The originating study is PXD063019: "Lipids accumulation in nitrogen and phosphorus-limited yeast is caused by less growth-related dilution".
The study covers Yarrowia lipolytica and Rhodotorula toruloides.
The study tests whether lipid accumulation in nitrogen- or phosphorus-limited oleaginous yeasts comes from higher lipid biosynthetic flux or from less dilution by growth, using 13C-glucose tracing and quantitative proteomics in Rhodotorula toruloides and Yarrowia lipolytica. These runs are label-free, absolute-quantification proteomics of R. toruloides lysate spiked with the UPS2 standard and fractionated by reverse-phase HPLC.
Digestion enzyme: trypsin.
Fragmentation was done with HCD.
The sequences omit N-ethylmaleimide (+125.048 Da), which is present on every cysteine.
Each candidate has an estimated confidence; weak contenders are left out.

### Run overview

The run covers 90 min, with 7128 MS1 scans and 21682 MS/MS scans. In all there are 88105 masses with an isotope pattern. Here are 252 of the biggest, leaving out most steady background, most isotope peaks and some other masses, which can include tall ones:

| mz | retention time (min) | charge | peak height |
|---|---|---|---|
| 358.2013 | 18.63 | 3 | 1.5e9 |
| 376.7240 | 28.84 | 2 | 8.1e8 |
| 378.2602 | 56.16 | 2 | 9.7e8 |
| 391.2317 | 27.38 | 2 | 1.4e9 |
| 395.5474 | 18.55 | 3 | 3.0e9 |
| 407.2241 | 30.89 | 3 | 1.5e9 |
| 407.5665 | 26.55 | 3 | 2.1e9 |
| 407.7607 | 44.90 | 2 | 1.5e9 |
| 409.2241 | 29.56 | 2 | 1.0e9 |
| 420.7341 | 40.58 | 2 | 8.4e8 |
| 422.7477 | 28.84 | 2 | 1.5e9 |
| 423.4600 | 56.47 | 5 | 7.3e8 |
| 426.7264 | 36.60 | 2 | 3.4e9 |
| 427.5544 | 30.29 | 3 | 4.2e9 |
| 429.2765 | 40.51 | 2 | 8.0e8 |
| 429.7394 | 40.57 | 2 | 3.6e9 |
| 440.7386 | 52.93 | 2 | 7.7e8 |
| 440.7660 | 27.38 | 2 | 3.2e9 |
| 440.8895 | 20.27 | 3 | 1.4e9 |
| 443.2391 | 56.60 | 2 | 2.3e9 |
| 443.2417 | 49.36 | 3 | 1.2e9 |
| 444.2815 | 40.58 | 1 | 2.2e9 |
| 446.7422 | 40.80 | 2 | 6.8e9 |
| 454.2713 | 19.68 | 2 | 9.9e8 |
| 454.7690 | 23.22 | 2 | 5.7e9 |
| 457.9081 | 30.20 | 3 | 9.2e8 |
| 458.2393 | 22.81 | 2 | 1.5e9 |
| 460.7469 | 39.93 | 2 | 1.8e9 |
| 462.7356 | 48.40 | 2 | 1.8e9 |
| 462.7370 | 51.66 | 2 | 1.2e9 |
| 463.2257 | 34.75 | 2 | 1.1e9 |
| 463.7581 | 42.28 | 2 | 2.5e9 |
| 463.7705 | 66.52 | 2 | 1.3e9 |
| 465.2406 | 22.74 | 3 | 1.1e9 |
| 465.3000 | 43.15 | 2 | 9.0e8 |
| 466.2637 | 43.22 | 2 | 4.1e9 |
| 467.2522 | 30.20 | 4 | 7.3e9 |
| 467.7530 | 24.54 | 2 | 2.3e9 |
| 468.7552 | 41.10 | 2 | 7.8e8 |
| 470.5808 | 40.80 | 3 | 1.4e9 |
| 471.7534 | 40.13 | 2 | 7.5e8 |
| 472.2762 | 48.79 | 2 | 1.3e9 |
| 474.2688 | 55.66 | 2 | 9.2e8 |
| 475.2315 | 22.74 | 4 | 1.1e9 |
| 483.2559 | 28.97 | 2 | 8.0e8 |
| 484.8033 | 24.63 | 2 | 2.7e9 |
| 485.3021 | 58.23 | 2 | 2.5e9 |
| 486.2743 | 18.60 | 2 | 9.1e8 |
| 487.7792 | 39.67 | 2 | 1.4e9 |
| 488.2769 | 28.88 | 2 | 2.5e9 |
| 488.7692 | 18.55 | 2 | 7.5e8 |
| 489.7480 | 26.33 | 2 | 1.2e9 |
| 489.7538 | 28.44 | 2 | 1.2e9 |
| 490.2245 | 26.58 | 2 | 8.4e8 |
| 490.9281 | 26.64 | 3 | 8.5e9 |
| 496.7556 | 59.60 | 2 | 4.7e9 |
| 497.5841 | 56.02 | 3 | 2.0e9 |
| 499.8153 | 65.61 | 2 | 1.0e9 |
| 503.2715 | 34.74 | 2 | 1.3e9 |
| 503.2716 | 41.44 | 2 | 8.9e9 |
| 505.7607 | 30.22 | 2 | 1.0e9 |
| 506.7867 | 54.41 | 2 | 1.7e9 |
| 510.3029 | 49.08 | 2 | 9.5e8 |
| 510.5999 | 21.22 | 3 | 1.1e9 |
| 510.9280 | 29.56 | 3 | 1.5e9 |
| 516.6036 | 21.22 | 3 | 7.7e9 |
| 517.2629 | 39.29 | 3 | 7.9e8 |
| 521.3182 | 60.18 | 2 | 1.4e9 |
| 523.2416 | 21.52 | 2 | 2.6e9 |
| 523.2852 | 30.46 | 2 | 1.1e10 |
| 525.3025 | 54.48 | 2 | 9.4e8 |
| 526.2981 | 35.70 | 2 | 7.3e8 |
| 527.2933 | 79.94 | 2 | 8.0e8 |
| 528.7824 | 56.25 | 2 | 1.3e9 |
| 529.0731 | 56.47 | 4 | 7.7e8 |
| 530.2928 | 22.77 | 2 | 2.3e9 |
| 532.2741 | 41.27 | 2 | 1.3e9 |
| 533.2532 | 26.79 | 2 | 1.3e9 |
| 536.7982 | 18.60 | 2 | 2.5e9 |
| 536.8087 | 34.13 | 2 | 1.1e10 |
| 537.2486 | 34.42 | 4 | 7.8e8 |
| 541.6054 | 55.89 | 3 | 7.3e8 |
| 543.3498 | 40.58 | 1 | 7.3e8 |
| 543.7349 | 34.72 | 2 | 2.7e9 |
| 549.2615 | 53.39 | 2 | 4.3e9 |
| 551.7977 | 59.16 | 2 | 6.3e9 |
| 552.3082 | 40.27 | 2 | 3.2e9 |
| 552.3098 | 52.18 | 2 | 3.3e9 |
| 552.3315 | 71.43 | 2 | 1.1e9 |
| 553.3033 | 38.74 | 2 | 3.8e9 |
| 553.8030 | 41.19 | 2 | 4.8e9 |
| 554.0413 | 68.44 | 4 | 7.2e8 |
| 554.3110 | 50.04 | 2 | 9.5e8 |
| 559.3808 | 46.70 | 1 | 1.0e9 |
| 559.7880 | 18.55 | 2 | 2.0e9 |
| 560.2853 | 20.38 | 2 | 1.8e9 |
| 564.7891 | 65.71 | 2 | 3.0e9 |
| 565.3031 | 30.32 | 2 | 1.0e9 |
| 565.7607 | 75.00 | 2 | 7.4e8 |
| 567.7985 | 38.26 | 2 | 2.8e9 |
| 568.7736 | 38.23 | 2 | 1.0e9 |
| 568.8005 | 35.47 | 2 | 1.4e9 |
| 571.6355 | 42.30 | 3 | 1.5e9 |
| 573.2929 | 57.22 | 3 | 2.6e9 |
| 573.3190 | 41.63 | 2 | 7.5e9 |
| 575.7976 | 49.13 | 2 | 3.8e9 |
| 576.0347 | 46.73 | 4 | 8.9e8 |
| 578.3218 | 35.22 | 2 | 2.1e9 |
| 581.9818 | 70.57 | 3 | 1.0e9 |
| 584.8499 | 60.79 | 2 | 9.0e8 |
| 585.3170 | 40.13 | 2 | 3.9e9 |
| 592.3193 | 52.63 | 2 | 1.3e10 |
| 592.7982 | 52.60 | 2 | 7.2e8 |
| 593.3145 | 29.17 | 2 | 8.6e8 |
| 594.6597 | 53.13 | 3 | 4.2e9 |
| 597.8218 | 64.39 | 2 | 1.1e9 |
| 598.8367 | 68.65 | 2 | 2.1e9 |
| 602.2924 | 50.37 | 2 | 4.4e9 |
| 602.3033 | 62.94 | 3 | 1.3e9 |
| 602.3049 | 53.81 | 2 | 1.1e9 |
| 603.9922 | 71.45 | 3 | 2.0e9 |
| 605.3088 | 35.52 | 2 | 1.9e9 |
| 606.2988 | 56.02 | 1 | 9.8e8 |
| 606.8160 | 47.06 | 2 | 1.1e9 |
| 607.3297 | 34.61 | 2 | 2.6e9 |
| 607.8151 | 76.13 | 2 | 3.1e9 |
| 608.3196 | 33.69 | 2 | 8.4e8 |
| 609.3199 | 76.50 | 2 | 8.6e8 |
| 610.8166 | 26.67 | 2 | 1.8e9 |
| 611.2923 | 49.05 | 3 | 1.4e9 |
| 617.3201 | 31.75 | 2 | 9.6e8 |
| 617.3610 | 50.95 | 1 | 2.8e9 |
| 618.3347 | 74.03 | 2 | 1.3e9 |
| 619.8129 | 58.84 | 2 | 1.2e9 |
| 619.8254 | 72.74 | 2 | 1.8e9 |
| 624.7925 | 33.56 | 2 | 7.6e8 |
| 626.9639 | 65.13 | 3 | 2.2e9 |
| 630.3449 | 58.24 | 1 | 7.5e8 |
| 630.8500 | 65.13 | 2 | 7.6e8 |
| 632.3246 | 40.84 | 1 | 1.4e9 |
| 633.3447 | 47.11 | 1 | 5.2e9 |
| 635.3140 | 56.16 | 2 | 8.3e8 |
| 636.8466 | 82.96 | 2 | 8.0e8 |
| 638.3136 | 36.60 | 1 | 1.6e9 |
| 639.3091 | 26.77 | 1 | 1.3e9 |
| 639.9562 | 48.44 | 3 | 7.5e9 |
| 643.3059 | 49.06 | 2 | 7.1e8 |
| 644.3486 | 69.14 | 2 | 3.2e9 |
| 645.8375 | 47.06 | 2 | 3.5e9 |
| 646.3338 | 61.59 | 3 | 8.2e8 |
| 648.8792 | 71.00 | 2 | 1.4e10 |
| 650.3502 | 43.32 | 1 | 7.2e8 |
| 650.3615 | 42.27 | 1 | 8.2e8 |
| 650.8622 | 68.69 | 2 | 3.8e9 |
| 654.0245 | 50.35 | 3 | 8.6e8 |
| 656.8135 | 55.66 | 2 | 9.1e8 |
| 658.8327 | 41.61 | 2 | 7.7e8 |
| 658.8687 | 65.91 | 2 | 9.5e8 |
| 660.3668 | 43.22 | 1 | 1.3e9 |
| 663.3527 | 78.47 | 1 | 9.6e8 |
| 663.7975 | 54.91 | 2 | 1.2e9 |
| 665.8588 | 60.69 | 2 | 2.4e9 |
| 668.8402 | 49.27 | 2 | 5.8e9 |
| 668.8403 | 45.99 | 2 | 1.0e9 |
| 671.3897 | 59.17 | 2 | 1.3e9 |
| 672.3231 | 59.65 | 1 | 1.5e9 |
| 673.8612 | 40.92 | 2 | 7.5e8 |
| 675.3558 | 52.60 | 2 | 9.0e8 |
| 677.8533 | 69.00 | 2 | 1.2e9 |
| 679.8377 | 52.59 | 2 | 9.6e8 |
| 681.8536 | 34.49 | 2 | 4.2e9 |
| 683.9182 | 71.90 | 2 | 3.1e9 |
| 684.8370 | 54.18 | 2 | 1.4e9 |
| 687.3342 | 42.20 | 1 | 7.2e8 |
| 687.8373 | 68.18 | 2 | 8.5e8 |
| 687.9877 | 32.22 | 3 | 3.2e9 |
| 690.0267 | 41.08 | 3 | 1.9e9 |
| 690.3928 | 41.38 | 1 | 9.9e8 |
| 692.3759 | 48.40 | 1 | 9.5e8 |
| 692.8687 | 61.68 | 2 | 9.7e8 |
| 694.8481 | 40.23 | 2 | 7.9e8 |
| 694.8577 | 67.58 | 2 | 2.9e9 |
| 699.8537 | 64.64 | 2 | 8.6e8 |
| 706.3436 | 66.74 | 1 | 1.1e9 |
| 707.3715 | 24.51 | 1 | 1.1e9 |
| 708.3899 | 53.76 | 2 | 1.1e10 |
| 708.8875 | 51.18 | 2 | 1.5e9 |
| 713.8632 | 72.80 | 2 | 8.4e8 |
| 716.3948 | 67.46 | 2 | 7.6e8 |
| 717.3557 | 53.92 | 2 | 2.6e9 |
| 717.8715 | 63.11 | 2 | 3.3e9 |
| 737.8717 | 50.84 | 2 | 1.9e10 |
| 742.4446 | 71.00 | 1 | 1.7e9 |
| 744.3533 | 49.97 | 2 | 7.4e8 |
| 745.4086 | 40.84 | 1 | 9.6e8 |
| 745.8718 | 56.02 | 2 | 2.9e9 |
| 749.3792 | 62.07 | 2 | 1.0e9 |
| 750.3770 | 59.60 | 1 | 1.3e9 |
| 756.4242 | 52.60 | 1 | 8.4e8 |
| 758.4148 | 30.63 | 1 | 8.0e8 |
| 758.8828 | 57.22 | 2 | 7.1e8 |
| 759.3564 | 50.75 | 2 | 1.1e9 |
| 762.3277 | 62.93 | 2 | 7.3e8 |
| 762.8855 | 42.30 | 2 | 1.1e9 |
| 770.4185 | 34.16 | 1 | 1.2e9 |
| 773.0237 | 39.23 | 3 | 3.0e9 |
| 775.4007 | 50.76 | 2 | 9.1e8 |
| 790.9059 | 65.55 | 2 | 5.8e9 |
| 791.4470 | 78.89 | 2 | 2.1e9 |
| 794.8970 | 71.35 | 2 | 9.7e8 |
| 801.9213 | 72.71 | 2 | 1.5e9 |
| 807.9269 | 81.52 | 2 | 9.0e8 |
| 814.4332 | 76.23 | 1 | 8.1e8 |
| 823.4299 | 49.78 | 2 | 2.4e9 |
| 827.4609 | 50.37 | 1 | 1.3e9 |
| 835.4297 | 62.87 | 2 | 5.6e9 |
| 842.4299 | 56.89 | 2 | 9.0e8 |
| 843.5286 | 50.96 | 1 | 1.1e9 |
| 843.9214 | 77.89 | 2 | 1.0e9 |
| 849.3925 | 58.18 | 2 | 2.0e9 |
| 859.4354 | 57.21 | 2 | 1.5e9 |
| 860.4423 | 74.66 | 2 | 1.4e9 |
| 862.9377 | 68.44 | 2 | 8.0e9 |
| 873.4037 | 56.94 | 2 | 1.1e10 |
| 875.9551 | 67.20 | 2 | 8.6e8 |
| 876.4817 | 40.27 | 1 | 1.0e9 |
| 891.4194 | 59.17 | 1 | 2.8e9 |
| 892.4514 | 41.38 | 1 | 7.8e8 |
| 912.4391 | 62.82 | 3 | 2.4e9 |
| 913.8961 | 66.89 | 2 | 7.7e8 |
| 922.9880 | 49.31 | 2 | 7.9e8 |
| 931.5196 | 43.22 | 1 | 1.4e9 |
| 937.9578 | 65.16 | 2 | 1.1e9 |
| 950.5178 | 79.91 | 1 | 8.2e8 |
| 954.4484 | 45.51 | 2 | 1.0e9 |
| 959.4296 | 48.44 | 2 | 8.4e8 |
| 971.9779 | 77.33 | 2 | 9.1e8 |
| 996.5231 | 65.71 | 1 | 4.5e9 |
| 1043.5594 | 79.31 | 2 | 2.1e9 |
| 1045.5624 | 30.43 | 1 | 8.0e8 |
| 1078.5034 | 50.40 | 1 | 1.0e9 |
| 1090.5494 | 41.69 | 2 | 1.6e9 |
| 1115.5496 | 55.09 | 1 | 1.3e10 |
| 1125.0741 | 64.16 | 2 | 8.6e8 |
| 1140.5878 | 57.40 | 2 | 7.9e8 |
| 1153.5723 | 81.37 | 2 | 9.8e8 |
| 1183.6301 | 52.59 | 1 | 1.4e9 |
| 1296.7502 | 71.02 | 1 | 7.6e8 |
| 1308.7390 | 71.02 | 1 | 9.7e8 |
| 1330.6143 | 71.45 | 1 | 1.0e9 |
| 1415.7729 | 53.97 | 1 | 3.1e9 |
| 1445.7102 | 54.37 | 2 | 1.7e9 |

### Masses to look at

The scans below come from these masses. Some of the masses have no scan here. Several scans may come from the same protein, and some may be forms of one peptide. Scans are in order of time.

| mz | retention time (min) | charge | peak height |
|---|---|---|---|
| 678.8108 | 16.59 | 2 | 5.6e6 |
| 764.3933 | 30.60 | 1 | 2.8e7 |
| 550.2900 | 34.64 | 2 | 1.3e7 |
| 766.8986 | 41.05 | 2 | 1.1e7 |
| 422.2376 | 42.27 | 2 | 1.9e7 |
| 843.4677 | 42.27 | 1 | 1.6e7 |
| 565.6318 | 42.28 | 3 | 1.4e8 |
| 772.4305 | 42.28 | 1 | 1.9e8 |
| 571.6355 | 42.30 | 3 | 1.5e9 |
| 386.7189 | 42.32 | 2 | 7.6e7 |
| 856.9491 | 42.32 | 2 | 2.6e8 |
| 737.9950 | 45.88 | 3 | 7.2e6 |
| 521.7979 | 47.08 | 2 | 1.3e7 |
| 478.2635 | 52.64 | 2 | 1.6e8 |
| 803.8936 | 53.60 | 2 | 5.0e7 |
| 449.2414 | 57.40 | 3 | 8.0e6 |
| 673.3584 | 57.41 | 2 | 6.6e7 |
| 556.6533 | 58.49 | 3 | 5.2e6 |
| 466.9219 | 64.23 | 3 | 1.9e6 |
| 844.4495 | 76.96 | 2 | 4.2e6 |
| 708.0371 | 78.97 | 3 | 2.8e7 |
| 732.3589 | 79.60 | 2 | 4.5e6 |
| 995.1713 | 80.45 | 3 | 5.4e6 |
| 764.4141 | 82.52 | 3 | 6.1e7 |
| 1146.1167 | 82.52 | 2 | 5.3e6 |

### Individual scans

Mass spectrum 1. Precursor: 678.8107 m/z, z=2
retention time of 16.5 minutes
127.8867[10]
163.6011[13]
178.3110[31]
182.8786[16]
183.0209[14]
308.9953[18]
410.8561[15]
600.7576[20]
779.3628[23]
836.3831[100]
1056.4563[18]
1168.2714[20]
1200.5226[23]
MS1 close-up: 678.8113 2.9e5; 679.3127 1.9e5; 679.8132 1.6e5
Proposed peptide: GVSGGYGGSSTAGGSR (0.90)
Source protein: Vacuolar protein 14 C-terminal Fig4p binding-domain containing protein (AAT19DRAFT_13903, A0A2T0AA41)
Assignments: 600.76 y14^2 | 779.36 y9 | 836.38 y10 | 1056.46 y12 | 1200.52 y14

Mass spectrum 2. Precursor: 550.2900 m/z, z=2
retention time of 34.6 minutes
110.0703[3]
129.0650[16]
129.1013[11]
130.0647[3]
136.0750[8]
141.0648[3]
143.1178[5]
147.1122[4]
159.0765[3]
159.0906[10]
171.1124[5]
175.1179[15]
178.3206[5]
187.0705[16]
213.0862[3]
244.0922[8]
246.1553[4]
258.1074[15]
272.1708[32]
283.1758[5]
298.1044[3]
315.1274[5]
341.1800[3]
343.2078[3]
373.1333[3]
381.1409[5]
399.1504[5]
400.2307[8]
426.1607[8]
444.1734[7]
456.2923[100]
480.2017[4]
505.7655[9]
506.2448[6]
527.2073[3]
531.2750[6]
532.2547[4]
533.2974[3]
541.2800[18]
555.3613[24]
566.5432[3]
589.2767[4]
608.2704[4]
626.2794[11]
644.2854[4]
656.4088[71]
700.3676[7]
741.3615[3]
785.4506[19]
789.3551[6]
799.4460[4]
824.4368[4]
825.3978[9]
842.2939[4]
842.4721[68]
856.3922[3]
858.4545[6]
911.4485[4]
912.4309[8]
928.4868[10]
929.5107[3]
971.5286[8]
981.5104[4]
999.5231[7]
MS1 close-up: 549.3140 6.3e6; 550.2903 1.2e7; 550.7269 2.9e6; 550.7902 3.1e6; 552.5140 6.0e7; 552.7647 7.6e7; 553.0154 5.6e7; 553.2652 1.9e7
Proposed peptide: AGEGETVPLAR (0.99)
Source protein: BY PROTMAP: gi|342319870|gb|EGU11815.1| Proteophosphoglycan ppg4 [Rhodotorula glutinis ATCC 204091] (FGENESH: predicted gene_3.269, A0A0K3CBE7)
Assignments: 129.07 b2 | 159.08 int(GE-28) | 175.12 y1 | 187.07 int(GE) | 244.09 int(GEG) | 246.16 y2 | 258.11 b3 | 315.13 b4 | 373.13 int(GEGE) | 426.16 b5-18 | 444.17 b5 | 456.29 y4 | 505.77 y10-18^2 | 527.21 b6-18 | 541.28 precursor-18^2 | 555.36 y5 | 626.28 b7-18 | 644.29 b7 | 656.41 y6 | 785.45 y7 | 842.47 y8 | 971.53 y9

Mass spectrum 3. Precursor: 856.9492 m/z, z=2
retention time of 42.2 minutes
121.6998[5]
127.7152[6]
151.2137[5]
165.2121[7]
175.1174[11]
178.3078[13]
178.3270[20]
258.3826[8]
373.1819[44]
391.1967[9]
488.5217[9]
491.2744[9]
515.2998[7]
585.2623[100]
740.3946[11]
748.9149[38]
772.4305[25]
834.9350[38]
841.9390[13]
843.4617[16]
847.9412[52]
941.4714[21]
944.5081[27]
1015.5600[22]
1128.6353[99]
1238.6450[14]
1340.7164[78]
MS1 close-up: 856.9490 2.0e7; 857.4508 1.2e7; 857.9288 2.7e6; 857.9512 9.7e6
Proposed peptide: SERPDLATAPTVVSGGR (0.99)
Source protein: Probable electron transfer flavoprotein subunit alpha (RHTO0S_09e00166g, A0A061BB11)
Assignments: 175.12 y1 | 373.18 b3 | 585.26 b5 | 740.39 y15-17^2 | 748.91 y15^2 | 772.43 y8 | 843.46 y9 | 847.94 precursor-18^2 | 941.47 b9 | 944.51 y10 | 1015.56 y11 | 1128.64 y12 | 1238.65 b12 | 1340.72 y14

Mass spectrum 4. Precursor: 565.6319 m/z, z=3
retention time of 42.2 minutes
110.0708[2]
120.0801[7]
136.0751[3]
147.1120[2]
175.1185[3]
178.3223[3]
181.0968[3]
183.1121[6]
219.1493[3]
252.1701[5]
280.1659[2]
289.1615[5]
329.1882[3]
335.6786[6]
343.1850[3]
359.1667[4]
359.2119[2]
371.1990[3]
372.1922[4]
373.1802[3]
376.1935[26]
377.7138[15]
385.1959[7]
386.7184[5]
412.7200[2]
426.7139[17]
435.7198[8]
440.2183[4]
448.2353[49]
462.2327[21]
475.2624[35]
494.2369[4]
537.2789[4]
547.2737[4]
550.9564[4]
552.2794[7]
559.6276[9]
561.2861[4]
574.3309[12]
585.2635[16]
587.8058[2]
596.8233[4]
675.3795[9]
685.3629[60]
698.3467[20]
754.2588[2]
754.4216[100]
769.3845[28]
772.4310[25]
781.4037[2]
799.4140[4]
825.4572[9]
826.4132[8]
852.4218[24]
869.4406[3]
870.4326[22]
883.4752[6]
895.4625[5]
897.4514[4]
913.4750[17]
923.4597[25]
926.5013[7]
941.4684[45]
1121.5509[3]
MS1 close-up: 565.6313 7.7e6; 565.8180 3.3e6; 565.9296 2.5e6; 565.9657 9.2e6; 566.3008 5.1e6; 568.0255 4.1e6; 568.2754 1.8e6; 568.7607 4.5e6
Proposed peptide: unidentified

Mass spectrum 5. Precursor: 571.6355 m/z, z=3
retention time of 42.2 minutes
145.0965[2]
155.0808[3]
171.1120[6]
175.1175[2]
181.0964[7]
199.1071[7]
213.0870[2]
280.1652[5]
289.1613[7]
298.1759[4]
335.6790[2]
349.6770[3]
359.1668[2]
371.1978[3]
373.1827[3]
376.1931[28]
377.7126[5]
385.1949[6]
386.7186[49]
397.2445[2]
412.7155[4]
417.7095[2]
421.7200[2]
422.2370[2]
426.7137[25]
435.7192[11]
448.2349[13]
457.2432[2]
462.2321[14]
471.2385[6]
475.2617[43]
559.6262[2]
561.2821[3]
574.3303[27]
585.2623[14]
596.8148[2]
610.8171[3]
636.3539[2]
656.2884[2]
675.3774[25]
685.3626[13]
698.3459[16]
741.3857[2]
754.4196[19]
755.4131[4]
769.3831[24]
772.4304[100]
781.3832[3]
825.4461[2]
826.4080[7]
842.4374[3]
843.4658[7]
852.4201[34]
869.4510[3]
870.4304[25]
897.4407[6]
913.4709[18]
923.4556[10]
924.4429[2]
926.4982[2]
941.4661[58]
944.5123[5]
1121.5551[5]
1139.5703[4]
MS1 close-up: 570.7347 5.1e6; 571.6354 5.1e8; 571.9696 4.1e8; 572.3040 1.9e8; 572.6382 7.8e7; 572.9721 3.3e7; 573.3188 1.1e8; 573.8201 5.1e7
Same neutral mass as scan 3, at another charge and at about the same time. The peaks in common include that scan's b3, b5, b9, y1, y8, y9 and y10.
Proposed peptide: SERPDLATAPTVVSGGR (0.99)
Source protein: Probable electron transfer flavoprotein subunit alpha (RHTO0S_09e00166g, A0A061BB11)
Assignments: 171.11 int(PT-28) | 175.12 y1 | 181.10 int(PT-18) | 199.11 int(PT) | 213.09 int(PD) | 280.17 int(PTV-18) | 289.16 y3 | 298.18 int(PTV) | 349.68 b6^2 | 359.17 y4-17 | 373.18 b3 | 376.19 y4 | 377.71 y8-18^2 | 385.19 b7^2 | 386.72 y8^2 | 397.24 int(PTVV) | 422.24 y9^2 | 426.71 b8-18^2 | 435.72 b8^2 | 462.23 b9-18^2 | 471.24 b9^2 | 475.26 y5 | 561.28 b11-18^2 | 574.33 y6 | 585.26 b5 | 610.82 b12-18^2 | 675.38 y7 | 698.35 b6 | 741.39 b15^2 | 754.42 y8-18 | 769.38 b7 | 772.43 y8 | 842.44 a8 | 843.47 y9 | 852.42 b8-18 | 870.43 b8 | 913.47 a9 | 923.46 b9-18 | 924.44 b9-17 | 926.50 y10-18 | 941.47 b9 | 944.51 y10 | 1121.56 b11-18 | 1139.57 b11

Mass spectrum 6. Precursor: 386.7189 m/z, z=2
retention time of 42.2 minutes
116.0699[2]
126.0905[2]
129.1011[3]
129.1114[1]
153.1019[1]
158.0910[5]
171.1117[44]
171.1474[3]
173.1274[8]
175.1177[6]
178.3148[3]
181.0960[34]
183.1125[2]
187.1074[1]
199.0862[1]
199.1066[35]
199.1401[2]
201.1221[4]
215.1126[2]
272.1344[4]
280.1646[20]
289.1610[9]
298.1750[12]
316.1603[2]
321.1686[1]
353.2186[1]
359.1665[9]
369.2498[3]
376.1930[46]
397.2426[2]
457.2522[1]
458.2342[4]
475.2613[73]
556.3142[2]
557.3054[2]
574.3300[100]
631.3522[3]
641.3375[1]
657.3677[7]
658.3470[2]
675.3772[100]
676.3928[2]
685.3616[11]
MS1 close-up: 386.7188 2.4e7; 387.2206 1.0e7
Against scan 5, this peptide measures about 940.46 Da lighter. The two peak together, so the shorter may have broken off the longer in the ion source. The peaks in common include scan 5's y1, y3, y4, y5, y6 and y7. Moved by the same mass: that scan's b11 to 199.11 (b2 here).
Proposed peptide: PTVVSGGR (0.99)
Source protein: Probable electron transfer flavoprotein subunit alpha (RHTO0S_09e00166g, A0A061BB11)
Assignments: 129.11 imm R | 158.09 y1-17 | 171.11 a2 | 173.13 int(TV-28) | 175.12 y1 | 181.10 b2-18 | 183.11 int(TV-18) | 187.11 int(VS) | 199.11 b2 | 201.12 int(TV) | 215.11 y2-17 | 272.13 y3-17 | 280.16 b3-18 | 289.16 y3 | 298.18 b3 | 359.17 y4-17 | 369.25 a4 | 376.19 y4 | 397.24 b4 | 457.25 y5-18 | 458.23 y5-17 | 475.26 y5 | 556.31 y6-18 | 557.31 y6-17 | 574.33 y6 | 657.37 y7-18 | 658.35 y7-17 | 675.38 y7

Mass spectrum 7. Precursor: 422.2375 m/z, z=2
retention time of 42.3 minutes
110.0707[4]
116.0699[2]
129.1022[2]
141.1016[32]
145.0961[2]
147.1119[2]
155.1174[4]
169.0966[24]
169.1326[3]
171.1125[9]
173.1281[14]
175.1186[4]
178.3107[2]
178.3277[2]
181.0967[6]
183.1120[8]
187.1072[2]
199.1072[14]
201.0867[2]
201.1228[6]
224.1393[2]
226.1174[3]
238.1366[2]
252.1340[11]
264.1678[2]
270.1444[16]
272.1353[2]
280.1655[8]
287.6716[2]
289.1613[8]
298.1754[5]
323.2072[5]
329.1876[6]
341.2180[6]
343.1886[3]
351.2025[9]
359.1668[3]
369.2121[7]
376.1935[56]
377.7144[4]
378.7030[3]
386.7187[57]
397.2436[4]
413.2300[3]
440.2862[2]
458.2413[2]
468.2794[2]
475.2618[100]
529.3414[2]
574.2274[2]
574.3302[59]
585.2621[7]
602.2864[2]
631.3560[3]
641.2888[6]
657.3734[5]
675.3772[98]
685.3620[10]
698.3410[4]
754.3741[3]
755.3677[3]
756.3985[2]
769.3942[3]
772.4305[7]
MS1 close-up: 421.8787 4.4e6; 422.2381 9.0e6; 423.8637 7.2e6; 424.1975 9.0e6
Compared with scan 6, the neutral mass is about 71.04 Da heavier. The peaks in common include that scan's y1, y3, y4, y5, y6 and y7. Shifted by that mass: scan 6's b2 to 270.14 (b3 here), b3 to 369.21 (b4 here), b4 to 468.28 (b5 here).
Proposed peptide: APTVVSGGR (0.99)
Source protein: Probable electron transfer flavoprotein subunit alpha (RHTO0S_09e00166g, A0A061BB11)
Assignments: 141.10 a2 | 169.10 b2 | 171.11 int(PT-28) | 173.13 int(TV-28) | 175.12 y1 | 181.10 int(PT-18) | 183.11 int(TV-18) | 187.11 int(VS) | 199.11 int(PT) | 201.12 int(TV) | 238.14 y5^2 | 252.13 b3-18 | 270.14 b3 | 272.14 y3-17 | 280.17 int(PTV-18) | 287.67 y6^2 | 289.16 y3 | 298.18 int(PTV) | 329.19 y7-18^2 | 341.22 a4 | 351.20 b4-18 | 359.17 y4-17 | 369.21 b4 | 376.19 y4 | 377.71 y8-18^2 | 386.72 y8^2 | 397.24 int(PTVV) | 413.23 precursor-18^2 | 440.29 a5 | 468.28 b5 | 475.26 y5 | 574.33 y6 | 657.37 y7-18 | 675.38 y7 | 772.43 y8

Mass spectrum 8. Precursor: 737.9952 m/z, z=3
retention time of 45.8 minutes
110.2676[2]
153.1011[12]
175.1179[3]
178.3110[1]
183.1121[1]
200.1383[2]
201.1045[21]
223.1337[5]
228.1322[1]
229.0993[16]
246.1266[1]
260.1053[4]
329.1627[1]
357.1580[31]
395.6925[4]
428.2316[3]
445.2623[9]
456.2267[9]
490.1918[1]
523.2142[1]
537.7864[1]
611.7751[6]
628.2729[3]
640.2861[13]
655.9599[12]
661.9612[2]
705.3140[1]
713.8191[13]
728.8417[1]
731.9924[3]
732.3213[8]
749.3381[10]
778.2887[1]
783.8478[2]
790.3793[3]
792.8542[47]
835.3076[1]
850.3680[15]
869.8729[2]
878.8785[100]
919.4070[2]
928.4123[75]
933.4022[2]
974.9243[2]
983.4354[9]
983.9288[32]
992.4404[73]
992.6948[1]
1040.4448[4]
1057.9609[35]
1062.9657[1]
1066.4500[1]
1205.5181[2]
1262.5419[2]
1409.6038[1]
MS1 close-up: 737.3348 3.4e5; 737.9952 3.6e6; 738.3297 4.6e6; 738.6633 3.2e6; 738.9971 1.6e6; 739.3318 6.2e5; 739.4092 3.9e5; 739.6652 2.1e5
Proposed peptide: PMQVGDSAFGPGYDETDGGRR (0.99)
Source protein: BY PROTMAP: gi|342319870|gb|EGU11815.1| Proteophosphoglycan ppg4 [Rhodotorula glutinis ATCC 204091] (FGENESH: predicted gene_3.269, A0A0K3CBE7)
Assignments: 175.12 y1 | 200.14 int(QV-28) | 201.10 a2 | 223.13 y4^2 | 228.13 int(QV) | 229.10 b2 | 260.11 int(MQ) | 329.16 a3 | 357.16 b3 | 395.69 y7^2 | 428.23 y4-17 | 445.26 y4 | 456.23 b4 | 611.78 y11^2 | 628.27 b6 | 640.29 y12^2 | 661.96 y19^3 | 713.82 y13^2 | 731.99 precursor-18^3 | 732.32 precursor-17^3 | 749.34 y14^2 | 783.85 y15-18^2 | 790.38 y7 | 792.85 y15^2 | 850.37 y16^2 | 869.87 y17-18^2 | 878.88 y17^2 | 919.41 y18-18^2 | 928.41 y18^2 | 983.44 y19-18^2 | 983.93 y19-17^2 | 992.44 y19^2 | 1057.96 y20^2 | 1205.52 y11-17 | 1262.54 y12-17 | 1409.60 y13-17

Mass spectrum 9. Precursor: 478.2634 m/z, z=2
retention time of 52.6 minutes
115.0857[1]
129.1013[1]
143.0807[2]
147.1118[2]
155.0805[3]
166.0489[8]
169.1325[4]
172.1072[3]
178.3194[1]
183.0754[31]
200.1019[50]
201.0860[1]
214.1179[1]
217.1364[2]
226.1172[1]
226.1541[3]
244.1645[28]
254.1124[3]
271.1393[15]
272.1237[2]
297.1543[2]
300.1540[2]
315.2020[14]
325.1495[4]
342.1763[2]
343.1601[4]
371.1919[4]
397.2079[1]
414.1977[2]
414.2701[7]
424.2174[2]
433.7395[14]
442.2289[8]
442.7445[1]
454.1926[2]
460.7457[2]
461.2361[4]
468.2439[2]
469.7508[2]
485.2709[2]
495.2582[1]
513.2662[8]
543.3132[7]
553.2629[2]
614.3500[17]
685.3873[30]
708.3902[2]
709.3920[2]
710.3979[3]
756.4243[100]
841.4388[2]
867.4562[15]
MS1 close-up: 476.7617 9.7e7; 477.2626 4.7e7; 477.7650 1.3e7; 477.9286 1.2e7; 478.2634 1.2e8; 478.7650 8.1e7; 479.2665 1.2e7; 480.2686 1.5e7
Proposed peptide: GGGGLALPEGK (0.30)
Assignments: 129.10 y1-18 | 147.11 y1 | 342.18 b5 | 469.75 precursor-17^2 | 543.31 y5 | 614.35 y6 | 710.40 y7-17

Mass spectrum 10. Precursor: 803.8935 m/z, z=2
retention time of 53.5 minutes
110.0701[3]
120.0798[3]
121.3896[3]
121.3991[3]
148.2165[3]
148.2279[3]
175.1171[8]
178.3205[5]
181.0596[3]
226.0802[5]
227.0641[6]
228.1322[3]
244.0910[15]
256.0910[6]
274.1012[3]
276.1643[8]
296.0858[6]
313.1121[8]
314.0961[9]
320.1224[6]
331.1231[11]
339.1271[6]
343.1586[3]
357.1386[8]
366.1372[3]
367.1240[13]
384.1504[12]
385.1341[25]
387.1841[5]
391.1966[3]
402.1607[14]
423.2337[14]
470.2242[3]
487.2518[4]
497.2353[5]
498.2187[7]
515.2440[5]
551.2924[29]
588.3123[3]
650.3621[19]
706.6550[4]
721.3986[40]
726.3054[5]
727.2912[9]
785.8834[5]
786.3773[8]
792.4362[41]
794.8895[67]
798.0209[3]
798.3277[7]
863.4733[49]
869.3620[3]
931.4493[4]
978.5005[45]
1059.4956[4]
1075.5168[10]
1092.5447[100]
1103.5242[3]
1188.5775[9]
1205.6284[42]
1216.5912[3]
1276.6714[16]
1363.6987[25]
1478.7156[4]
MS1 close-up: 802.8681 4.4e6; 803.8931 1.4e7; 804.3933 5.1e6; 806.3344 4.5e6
Proposed peptide: QDSALNDAAAVQFTR (0.99)
Source protein: BY PROTMAP: gi|472586373|gb|EMS23901.1| protein of glucose/ribitol dehydrogenase family [Rhodosporidium toruloides NP11] gi|647397539|emb|CDR40634.1| RHTO0S05e05666g1_1 [Rhodosporidium toruloides] (FGENESH: predicted gene_12.91, A0A0K3CNL9)
Assignments: 120.08 imm F | 175.12 y1 | 226.08 b2-18 | 227.06 b2-17 | 228.13 int(LN) | 244.09 b2 | 256.09 int(DSA-18) | 274.10 int(DSA) | 276.16 y2 | 313.11 b3-18 | 314.10 b3-17 | 331.12 b3 | 343.16 int(LND) | 384.15 b4-18 | 385.13 b4-17 | 387.18 int(DSAL) | 402.16 b4 | 423.23 y3 | 487.25 a5 | 497.24 b5-18 | 498.22 b5-17 | 515.24 b5 | 551.29 y4 | 650.36 y5 | 721.40 y6 | 726.31 b7-18 | 727.29 b7-17 | 792.44 y7 | 794.89 precursor-18^2 | 798.33 b8-17 | 863.47 y8 | 869.36 b9-17 | 978.50 y9 | 1075.52 y10-17 | 1092.54 y10 | 1205.63 y11 | 1276.67 y12 | 1363.70 y13 | 1478.72 y14

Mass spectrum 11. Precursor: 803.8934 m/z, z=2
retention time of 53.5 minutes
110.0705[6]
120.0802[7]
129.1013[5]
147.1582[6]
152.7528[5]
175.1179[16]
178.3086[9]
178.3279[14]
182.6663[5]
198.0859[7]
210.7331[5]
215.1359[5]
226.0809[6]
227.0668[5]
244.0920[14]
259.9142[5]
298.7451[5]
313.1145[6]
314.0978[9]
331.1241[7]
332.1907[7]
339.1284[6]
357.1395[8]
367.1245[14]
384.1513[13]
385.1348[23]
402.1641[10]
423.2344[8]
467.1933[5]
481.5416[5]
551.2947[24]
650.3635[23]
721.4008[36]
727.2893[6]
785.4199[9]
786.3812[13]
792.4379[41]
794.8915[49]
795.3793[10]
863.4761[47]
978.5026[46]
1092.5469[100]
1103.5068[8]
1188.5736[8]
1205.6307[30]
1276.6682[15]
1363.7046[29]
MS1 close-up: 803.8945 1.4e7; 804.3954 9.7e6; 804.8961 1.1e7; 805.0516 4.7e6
The same precursor as scan 10 and at about the same time. Shared peaks include scan 10's y6, y7, y8, y9, y10, y11, y12 and y13.
Proposed peptide: QDSALNDAAAVQFTR (0.99)
Source protein: BY PROTMAP: gi|472586373|gb|EMS23901.1| protein of glucose/ribitol dehydrogenase family [Rhodosporidium toruloides NP11] gi|647397539|emb|CDR40634.1| RHTO0S05e05666g1_1 [Rhodosporidium toruloides] (FGENESH: predicted gene_12.91, A0A0K3CNL9)
Assignments: 120.08 imm F | 175.12 y1 | 226.08 b2-18 | 227.07 b2-17 | 244.09 b2 | 313.11 b3-18 | 314.10 b3-17 | 331.12 b3 | 384.15 b4-18 | 385.13 b4-17 | 402.16 b4 | 423.23 y3 | 551.29 y4 | 650.36 y5 | 721.40 y6 | 727.29 b7-17 | 792.44 y7 | 794.89 precursor-18^2 | 795.38 precursor-17^2 | 863.48 y8 | 978.50 y9 | 1092.55 y10 | 1205.63 y11 | 1276.67 y12 | 1363.70 y13

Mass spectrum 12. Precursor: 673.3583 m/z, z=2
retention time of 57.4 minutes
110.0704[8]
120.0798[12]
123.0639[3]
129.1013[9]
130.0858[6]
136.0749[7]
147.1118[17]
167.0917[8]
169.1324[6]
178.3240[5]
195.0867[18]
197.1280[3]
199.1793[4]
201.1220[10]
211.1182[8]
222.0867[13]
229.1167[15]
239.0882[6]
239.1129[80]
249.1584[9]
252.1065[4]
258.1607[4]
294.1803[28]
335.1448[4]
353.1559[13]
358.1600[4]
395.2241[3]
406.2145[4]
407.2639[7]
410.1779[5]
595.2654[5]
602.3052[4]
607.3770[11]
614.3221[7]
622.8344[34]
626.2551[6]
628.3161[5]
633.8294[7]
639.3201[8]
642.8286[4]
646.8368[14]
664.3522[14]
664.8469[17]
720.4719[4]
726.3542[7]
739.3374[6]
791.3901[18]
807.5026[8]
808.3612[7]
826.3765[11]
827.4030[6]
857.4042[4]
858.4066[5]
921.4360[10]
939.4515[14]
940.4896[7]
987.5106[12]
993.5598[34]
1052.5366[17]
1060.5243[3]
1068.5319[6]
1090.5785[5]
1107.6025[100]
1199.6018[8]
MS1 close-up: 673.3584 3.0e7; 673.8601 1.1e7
Proposed peptide: THNGESISLLFK (0.99)
Source protein: ribose-phosphate diphosphokinase (RHTO0S_04e01794g, A0A061AWN5)
Assignments: 110.07 imm H | 120.08 imm F | 129.10 y1-18 | 130.09 y1-17 | 147.11 y1 | 201.12 int(SI) | 211.12 a2 | 239.11 b2 | 252.11 int(HN) | 294.18 y2 | 335.14 b3-18 | 353.16 b3 | 407.26 y3 | 410.18 b4 | 607.38 y5 | 614.32 y11-17^2 | 622.83 y11^2 | 626.26 b6 | 664.35 precursor-18^2 | 664.85 precursor-17^2 | 720.47 y6 | 739.34 b7 | 807.50 y7 | 808.36 b8-18 | 826.38 b8 | 921.44 b9-18 | 939.45 b9 | 993.56 y9 | 1052.54 b10 | 1090.58 y10-17 | 1107.60 y10 | 1199.60 b11

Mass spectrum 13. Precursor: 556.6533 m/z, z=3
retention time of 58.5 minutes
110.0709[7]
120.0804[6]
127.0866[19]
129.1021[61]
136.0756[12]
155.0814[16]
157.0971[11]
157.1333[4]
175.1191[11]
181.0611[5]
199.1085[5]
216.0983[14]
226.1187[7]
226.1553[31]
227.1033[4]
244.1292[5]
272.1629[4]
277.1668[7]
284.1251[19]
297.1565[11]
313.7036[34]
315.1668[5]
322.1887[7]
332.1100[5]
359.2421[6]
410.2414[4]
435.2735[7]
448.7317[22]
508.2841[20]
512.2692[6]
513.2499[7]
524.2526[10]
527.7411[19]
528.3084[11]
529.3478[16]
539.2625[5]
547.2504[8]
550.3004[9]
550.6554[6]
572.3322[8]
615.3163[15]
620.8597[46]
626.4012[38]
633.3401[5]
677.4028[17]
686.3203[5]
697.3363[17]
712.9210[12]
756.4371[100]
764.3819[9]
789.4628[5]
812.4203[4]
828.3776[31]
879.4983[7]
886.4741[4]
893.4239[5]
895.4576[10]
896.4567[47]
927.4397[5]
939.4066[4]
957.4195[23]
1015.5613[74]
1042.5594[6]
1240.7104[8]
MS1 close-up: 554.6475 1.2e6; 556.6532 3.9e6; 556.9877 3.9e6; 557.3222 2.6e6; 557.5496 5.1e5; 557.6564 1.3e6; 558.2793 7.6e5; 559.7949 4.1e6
Proposed peptide: GVSALPKPEYPGIIAR (0.99)
Source protein: BY PROTMAP: gi|472588103|gb|EMS25575.1| nucleolar protein Nop52 variant [Rhodosporidium toruloides NP11] gi|647403620|emb|CDR49718.1| RHTO0S30e00936g1_1 [Rhodosporidium toruloides] (FGENESH: predicted gene_8.3, A0A0K3CI43)
Assignments: 127.09 int(PG-28) | 129.10 a2 | 136.08 imm Y | 155.08 int(PG) | 157.10 b2 | 175.12 y1 | 199.11 int(PE-28) | 226.12 b3-18 | 226.16 int(PK) | 227.10 int(PE) | 244.13 b3 | 272.16 int(SAL) | 297.16 b4-18 | 313.70 y6^2 | 315.17 b4 | 359.24 y3 | 410.24 b5-18 | 508.28 y9^2 | 529.35 y5 | 550.66 precursor-18^3 | 572.33 y10^2 | 615.32 int(PKPEY) | 620.86 y11^2 | 626.40 y6 | 677.40 y12^2 | 712.92 y13^2 | 756.44 y14^2 | 789.46 y7 | 879.50 b9 | 1015.56 y9 | 1042.56 b10 | 1240.71 y11

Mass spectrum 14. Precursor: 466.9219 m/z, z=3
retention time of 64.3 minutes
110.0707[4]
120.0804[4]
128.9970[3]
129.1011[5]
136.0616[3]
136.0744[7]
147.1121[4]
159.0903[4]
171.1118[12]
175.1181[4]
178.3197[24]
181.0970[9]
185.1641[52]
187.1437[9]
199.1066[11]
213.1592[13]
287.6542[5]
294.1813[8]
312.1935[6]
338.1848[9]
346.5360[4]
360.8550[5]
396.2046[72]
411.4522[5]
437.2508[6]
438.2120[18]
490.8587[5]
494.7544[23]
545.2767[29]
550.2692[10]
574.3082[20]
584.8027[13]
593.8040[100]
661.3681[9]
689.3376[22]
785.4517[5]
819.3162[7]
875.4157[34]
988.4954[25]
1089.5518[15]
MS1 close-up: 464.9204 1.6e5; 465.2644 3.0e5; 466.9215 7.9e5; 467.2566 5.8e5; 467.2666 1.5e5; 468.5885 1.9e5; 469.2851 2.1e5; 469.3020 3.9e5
Proposed peptide: VLPTLWDHVYR (0.99)
Source protein: BY PROTMAP: gi|647394951|emb|CDR36187.1| RHTO0S01e16160g1_1 [Rhodosporidium toruloides] (FGENESH: predicted gene_1.739, A0A0K3C7R9)
Assignments: 110.07 imm H | 136.07 imm Y | 159.09 imm W | 171.11 int(PT-28) | 175.12 y1 | 181.10 int(PT-18) | 185.16 a2 | 199.11 int(PT) | 213.16 b2 | 287.65 y4^2 | 294.18 int(LPT-18) | 312.19 int(LPT) | 338.18 y2 | 396.20 y9^3 | 437.25 y3 | 438.21 y6^2 | 494.75 y7^2 | 545.28 y8^2 | 574.31 y4 | 584.80 y9-18^2 | 593.80 y9^2 | 689.34 y5 | 875.42 y6 | 988.50 y7 | 1089.55 y8

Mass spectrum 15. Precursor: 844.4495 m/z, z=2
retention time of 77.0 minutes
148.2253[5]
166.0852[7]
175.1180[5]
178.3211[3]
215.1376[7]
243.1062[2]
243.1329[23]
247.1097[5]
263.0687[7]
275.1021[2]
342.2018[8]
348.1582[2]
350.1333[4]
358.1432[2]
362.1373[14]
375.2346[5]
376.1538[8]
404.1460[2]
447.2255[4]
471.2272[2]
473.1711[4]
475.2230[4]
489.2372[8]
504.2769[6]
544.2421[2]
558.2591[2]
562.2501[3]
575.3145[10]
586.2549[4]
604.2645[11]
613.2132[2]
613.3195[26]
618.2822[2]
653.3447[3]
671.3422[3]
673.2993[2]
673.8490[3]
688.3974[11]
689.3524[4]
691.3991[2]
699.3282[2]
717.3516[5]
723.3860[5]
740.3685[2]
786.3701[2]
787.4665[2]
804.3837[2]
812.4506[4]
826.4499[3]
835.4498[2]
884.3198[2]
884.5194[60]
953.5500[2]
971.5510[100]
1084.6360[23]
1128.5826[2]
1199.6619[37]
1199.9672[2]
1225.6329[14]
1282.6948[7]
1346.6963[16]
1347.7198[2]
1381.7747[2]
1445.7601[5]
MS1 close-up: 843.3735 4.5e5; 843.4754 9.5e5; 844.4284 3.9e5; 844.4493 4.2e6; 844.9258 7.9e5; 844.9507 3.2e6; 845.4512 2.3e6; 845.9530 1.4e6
Proposed peptide: LEVM[Oxidation]DISPVLAESIR (0.99)
Source protein: ribose-phosphate diphosphokinase (RHTO0S_04e01794g, A0A061AWN5)
Assignments: 175.12 y1 | 215.14 a2 | 243.13 b2 | 247.11 int(VM[Oxidation]) | 263.07 int(M[Oxidation]D) | 342.20 b3 | 358.14 int(EVM[Oxidation]-18) | 362.14 int(VM[Oxidation]D) | 375.23 y3 | 376.15 int(EVM[Oxidation]) | 471.23 b4-18 | 475.22 int(VM[Oxidation]DI) | 489.24 b4 | 504.28 y4 | 575.31 y5 | 586.25 b5-18 | 604.26 b5 | 673.85 y12^2 | 688.40 y6 | 689.35 a6 | 717.35 b6 | 723.39 y13^2 | 786.37 b7-18 | 787.47 y7 | 804.38 b7 | 812.45 precursor-64^2 | 835.45 precursor-18^2 | 884.52 y8 | 971.55 y9 | 1084.64 y10 | 1199.66 y11 | 1282.69 y12-64 | 1346.70 y12 | 1381.77 y13-64 | 1445.76 y13

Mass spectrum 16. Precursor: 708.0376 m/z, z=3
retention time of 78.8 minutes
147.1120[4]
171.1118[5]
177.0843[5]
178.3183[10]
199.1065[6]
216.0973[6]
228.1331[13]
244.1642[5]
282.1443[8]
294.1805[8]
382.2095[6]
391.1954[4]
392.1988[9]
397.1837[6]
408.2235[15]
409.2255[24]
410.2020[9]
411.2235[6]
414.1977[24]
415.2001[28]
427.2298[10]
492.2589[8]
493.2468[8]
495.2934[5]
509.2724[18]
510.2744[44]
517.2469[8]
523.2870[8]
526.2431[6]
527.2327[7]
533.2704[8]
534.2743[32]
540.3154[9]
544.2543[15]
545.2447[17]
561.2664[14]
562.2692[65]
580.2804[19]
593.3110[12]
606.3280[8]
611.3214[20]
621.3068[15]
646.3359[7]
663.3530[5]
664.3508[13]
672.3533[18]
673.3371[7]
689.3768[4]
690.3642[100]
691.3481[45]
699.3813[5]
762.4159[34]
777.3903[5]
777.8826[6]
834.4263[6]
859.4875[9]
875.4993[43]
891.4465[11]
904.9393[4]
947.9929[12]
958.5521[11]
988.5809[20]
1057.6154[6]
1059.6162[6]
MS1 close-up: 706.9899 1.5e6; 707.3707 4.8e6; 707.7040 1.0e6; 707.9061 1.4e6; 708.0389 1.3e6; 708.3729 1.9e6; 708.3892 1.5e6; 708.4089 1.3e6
Proposed peptide: LNLNLNDTEMLLEVHQ[Deamidated]PK (0.20); else LNLNLNDTEMLLEVHQPK selected as M+1 (0.05)
The extra dalton could be deamidation or an isotope peak.
Source protein: Atypical/TAF1 protein kinase (FGENESH: predicted gene_1.38, A0A0K3C6A7), if the peptide is right
Assignments (first sequence): 147.11 y1 | 228.13 b2 | 244.16 y2 | 492.26 y4-18 | 493.25 y4-17 | 510.27 y4 | 663.35 y11^2 | 777.88 y13^2 | 834.43 y14^2 | 891.45 y15^2 | 947.99 y16^2

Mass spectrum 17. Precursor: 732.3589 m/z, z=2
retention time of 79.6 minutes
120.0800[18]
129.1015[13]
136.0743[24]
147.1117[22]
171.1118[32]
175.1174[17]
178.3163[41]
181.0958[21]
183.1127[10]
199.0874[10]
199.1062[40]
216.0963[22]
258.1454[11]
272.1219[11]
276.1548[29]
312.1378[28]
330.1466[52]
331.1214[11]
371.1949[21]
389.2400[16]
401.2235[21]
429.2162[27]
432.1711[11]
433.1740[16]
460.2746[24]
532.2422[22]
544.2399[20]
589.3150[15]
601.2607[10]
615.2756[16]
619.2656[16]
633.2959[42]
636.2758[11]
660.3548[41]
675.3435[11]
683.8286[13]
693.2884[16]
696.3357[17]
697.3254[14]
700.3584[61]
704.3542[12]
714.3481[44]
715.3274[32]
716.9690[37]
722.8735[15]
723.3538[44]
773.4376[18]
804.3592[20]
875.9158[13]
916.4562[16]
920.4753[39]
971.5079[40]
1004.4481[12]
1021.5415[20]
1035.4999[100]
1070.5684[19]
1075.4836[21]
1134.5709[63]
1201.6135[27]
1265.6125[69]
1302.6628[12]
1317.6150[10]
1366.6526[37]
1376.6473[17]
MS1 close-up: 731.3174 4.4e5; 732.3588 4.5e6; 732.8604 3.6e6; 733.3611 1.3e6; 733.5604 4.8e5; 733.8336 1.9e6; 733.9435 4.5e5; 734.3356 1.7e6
Proposed peptide: not identified

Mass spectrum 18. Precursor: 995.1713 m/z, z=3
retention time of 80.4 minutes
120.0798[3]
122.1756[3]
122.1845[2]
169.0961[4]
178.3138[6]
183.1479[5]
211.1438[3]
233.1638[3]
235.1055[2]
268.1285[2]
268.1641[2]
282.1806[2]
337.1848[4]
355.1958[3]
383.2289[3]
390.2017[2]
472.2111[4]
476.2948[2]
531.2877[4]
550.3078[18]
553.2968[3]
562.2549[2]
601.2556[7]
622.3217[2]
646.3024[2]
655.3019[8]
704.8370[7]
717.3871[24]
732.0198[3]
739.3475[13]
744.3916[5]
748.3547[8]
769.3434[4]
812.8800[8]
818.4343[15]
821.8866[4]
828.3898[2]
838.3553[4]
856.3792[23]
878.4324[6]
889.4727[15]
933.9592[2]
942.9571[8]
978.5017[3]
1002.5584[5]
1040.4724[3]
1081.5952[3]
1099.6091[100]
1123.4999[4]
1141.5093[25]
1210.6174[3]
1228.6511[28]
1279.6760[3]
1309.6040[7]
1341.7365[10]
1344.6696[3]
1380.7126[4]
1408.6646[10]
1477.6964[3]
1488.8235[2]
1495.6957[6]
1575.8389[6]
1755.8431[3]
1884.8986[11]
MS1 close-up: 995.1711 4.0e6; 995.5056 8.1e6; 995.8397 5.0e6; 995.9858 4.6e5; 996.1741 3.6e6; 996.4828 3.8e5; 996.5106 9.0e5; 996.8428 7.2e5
Proposed peptide: READEPASPSTPAVSFLEPLATPSSTGLR (0.99)
Source protein: BY PROTMAP: gi|342319870|gb|EGU11815.1| Proteophosphoglycan ppg4 [Rhodotorula glutinis ATCC 204091] (FGENESH: predicted gene_3.269, A0A0K3CBE7)
Assignments: 120.08 imm F | 169.10 int(PA) | 183.15 int(PL-28) | 211.14 int(PL) | 235.11 int(SF) | 268.16 int(PAV) | 282.18 int(PLA) | 355.20 int(PAVS) | 383.23 int(PLAT) | 390.20 int(FLE) | 472.21 b4 | 550.31 y11^2 | 553.30 int(PSTPAV) | 562.25 b11-18^2 | 601.26 b5 | 646.30 b13-18^2 | 655.30 b13^2 | 704.84 b14^2 | 717.39 y7 | 739.35 b15-18^2 | 748.35 b15^2 | 769.34 b7 | 812.88 b16-18^2 | 818.43 y8 | 821.89 b16^2 | 838.36 b8-18 | 856.38 b8 | 878.43 b17^2 | 889.47 y9 | 933.96 b18-18^2 | 942.96 b18^2 | 1002.56 y10 | 1040.47 b10 | 1081.60 y11-18 | 1099.61 y11 | 1123.50 b11-18 | 1141.51 b11 | 1228.65 y12 | 1309.60 b13 | 1341.74 y13 | 1408.66 b14 | 1477.70 b15-18 | 1488.82 y14 | 1495.70 b15 | 1575.84 y15 | 1755.84 b17 | 1884.90 b18

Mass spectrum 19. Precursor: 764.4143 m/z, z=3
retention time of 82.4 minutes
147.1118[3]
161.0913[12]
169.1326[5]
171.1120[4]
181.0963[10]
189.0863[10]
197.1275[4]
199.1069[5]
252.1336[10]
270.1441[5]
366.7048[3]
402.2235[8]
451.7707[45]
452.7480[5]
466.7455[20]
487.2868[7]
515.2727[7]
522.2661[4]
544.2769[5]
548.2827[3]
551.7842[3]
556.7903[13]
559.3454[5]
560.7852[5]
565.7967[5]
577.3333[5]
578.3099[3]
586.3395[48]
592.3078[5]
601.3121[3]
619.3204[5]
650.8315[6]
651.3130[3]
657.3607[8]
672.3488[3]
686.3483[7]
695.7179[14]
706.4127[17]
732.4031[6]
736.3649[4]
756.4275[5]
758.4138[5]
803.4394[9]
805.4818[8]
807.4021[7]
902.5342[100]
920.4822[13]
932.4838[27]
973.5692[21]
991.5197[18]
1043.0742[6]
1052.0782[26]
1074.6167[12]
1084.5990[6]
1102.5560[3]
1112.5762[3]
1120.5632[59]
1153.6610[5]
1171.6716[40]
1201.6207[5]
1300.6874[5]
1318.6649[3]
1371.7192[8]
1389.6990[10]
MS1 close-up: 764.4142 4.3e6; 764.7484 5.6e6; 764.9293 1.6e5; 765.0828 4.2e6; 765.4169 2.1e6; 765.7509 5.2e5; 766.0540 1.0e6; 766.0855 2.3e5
Proposed peptide: TSPALEHALAEPTAPVFAELVK (0.99)
Source protein: Probable electron transfer flavoprotein subunit alpha (RHTO0S_09e00166g, A0A061BB11)
Assignments: 147.11 y1 | 161.09 a2 | 169.13 int(PV-28) | 171.11 int(PT-28) | 181.10 int(PT-18) | 189.09 b2 | 197.13 int(PV) | 199.11 int(PT) | 252.13 int(PTA-18) | 270.14 int(PTA) | 451.77 y8^2 | 487.29 y9^2 | 544.28 int(PVFAE) | 548.28 int(PALEH) | 551.78 b11-18^2 | 559.35 y5 | 560.79 b11^2 | 577.33 y11-18^2 | 586.34 y11^2 | 619.32 int(PALEHA) | 650.83 b13-18^2 | 657.36 int(PVFAEL) | 686.35 b14-18^2 | 706.41 y6 | 736.36 b7 | 758.41 precursor-18^3 | 805.48 y7 | 807.40 b8 | 902.53 y8 | 920.48 b9 | 973.57 y9 | 991.52 b10 | 1043.07 y20-18^2 | 1052.08 y20^2 | 1074.62 y10 | 1102.56 b11-18 | 1120.56 b11 | 1153.66 y11-18 | 1171.67 y11 | 1318.66 b13 | 1389.70 b14

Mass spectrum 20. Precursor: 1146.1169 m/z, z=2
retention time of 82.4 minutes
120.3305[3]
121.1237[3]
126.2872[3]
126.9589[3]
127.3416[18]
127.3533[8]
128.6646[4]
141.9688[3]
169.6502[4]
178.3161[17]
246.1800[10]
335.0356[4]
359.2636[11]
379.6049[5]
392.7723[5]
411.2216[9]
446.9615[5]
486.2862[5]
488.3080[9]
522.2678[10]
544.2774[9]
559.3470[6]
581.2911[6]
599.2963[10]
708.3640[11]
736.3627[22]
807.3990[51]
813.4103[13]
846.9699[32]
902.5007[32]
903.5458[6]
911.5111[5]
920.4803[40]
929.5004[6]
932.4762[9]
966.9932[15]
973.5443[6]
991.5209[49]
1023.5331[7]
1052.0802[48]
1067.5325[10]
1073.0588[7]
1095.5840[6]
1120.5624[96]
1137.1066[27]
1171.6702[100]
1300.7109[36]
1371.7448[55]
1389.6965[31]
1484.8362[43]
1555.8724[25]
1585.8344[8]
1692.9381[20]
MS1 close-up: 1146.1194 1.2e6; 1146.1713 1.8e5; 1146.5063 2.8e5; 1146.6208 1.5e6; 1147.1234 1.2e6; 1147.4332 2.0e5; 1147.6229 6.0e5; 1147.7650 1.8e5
Same neutral mass as scan 19, at another charge and at about the same time. Shared peaks include that scan's b8, b9, b10, b11, b14, y5, y11 and y20^2.
Proposed peptide: TSPALEHALAEPTAPVFAELVK (0.99)
Source protein: Probable electron transfer flavoprotein subunit alpha (RHTO0S_09e00166g, A0A061BB11)
Assignments: 246.18 y2 | 359.26 y3 | 411.22 int(PALE) | 488.31 y4 | 544.28 int(PVFAE) | 559.35 y5 | 581.29 b6-18 | 599.30 b6 | 708.36 a7 | 736.36 b7 | 807.40 b8 | 846.97 y16^2 | 902.50 y17-18^2 | 920.48 b9 | 966.99 b19^2 | 991.52 b10 | 1023.53 b20^2 | 1052.08 y20^2 | 1073.06 b21^2 | 1095.58 y21^2 | 1120.56 b11 | 1137.11 precursor-18^2 | 1171.67 y11 | 1300.71 y12 | 1371.74 y13 | 1389.70 b14 | 1484.84 y14 | 1555.87 y15 | 1585.83 b16 | 1692.94 y16

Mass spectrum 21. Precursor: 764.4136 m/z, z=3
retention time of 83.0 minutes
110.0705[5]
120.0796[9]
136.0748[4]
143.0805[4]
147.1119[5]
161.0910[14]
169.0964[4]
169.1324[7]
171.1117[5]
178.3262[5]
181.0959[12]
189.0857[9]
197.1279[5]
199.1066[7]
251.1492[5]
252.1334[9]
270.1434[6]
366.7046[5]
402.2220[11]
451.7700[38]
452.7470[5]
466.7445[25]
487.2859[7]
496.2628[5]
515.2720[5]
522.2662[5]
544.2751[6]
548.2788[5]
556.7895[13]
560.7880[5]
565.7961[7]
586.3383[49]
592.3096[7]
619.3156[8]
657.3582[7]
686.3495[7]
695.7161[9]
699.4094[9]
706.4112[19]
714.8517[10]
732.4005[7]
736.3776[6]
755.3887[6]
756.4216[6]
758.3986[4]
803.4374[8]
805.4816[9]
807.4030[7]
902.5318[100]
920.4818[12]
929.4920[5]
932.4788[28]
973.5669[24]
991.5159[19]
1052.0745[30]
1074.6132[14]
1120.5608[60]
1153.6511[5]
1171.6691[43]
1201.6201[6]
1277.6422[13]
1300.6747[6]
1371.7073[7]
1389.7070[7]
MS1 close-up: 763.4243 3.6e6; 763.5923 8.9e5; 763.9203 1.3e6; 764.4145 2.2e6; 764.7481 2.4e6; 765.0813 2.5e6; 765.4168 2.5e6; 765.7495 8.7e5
The same neutral mass as scan 20, in a different charge state. The peaks in common include that scan's b8, b9, b10, b11, b14, y11 and y20^2.
Proposed peptide: TSPALEHALAEPTAPVFAELVK (0.99)
Source protein: Probable electron transfer flavoprotein subunit alpha (RHTO0S_09e00166g, A0A061BB11)
Assignments: 110.07 imm H | 120.08 imm F | 147.11 y1 | 161.09 a2 | 169.10 int(PA) | 169.13 int(PV-28) | 171.11 int(PT-28) | 181.10 int(PT-18) | 189.09 b2 | 197.13 int(PV) | 199.11 int(PT) | 252.13 int(PTA-18) | 270.14 int(PTA) | 451.77 y8^2 | 487.29 y9^2 | 496.26 b10^2 | 544.28 int(PVFAE) | 548.28 int(PALEH) | 560.79 b11^2 | 586.34 y11^2 | 619.32 int(PALEHA) | 657.36 int(PVFAEL) | 686.35 b14-18^2 | 706.41 y6 | 758.40 precursor-18^3 | 805.48 y7 | 807.40 b8 | 902.53 y8 | 920.48 b9 | 973.57 y9 | 991.52 b10 | 1052.07 y20^2 | 1074.61 y10 | 1120.56 b11 | 1153.65 y11-18 | 1171.67 y11 | 1389.71 b14

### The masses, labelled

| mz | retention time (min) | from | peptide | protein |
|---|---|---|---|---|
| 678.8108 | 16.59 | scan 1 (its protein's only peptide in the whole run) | GVSGGYGGSSTAGGSR | Vacuolar protein 14 C-terminal Fig4p binding-domain containing protein (A0A2T0AA41) (rests on one peptide) |
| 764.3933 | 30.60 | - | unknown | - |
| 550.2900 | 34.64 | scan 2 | AGEGETVPLAR | BY PROTMAP: gi|342319870|gb|EGU11815.1| Proteophosphoglycan ppg4 [Rhodotorula glutinis ATCC 204091] (A0A0K3CBE7) |
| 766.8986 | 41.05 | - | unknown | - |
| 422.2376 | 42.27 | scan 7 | APTVVSGGR | Probable electron transfer flavoprotein subunit alpha (A0A061BB11) |
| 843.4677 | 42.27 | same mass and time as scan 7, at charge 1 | APTVVSGGR | Probable electron transfer flavoprotein subunit alpha (A0A061BB11) |
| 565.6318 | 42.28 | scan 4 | unknown | - |
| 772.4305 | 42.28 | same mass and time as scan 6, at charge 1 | PTVVSGGR | Probable electron transfer flavoprotein subunit alpha (A0A061BB11) |
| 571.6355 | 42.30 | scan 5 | SERPDLATAPTVVSGGR | Probable electron transfer flavoprotein subunit alpha (A0A061BB11) |
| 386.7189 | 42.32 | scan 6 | PTVVSGGR | Probable electron transfer flavoprotein subunit alpha (A0A061BB11) |
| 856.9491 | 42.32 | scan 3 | SERPDLATAPTVVSGGR | Probable electron transfer flavoprotein subunit alpha (A0A061BB11) |
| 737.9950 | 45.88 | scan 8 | PMQVGDSAFGPGYDETDGGRR | BY PROTMAP: gi|342319870|gb|EGU11815.1| Proteophosphoglycan ppg4 [Rhodotorula glutinis ATCC 204091] (A0A0K3CBE7) |
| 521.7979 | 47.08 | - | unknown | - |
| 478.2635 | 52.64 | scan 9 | GGGGLALPEGK (only a guess) | - |
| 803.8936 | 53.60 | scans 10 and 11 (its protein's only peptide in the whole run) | QDSALNDAAAVQFTR | BY PROTMAP: gi|472586373|gb|EMS23901.1| protein of glucose/ribitol dehydrogenase family [Rhodosporidium toruloides NP11] gi|647397539|emb|CDR40634.1| RHTO0S05e05666g1_1 [Rhodosporidium toruloides] (A0A0K3CNL9) (rests on one peptide) |
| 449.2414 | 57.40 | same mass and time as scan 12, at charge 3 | THNGESISLLFK | ribose-phosphate diphosphokinase (A0A061AWN5) |
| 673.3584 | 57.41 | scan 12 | THNGESISLLFK | ribose-phosphate diphosphokinase (A0A061AWN5) |
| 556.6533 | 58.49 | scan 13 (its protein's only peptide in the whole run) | GVSALPKPEYPGIIAR | BY PROTMAP: gi|472588103|gb|EMS25575.1| nucleolar protein Nop52 variant [Rhodosporidium toruloides NP11] gi|647403620|emb|CDR49718.1| RHTO0S30e00936g1_1 [Rhodosporidium toruloides] (A0A0K3CI43) (rests on one peptide) |
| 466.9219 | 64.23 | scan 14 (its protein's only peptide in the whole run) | VLPTLWDHVYR | BY PROTMAP: gi|647394951|emb|CDR36187.1| RHTO0S01e16160g1_1 [Rhodosporidium toruloides] (A0A0K3C7R9) (rests on one peptide) |
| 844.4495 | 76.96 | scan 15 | LEVM[Oxidation]DISPVLAESIR | ribose-phosphate diphosphokinase (A0A061AWN5) |
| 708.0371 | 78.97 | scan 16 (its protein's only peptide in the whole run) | LNLNLNDTEMLLEVHQ[Deamidated]PK (only a guess) | Atypical/TAF1 protein kinase (A0A0K3C6A7), if the peptide is right (rests on one peptide) |
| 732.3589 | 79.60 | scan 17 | unknown | - |
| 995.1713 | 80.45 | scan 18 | READEPASPSTPAVSFLEPLATPSSTGLR | BY PROTMAP: gi|342319870|gb|EGU11815.1| Proteophosphoglycan ppg4 [Rhodotorula glutinis ATCC 204091] (A0A0K3CBE7) |
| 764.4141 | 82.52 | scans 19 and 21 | TSPALEHALAEPTAPVFAELVK | Probable electron transfer flavoprotein subunit alpha (A0A061BB11) |
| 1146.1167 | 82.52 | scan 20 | TSPALEHALAEPTAPVFAELVK | Probable electron transfer flavoprotein subunit alpha (A0A061BB11) |

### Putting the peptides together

- Scans 2, 8 and 18: 3 peptides of BY PROTMAP: gi|342319870|gb|EGU11815.1| Proteophosphoglycan ppg4 [Rhodotorula glutinis ATCC 204091] (FGENESH: predicted gene_3.269, A0A0K3CBE7). These scans cover residues 37-65, 828-838 and 1338-1358 of its 1372 residues.
- Scans 3, 5, 6, 7, 19, 20 and 21: 4 peptides of Probable electron transfer flavoprotein subunit alpha (RHTO0S_09e00166g, A0A061BB11). These scans cover residues 88-109 and 216-232 of its 345 residues.
- Scans 12 and 15: 2 peptides of ribose-phosphate diphosphokinase (RHTO0S_04e01794g, A0A061AWN5). These scans cover residues 348-362 and 364-375 of its 375 residues.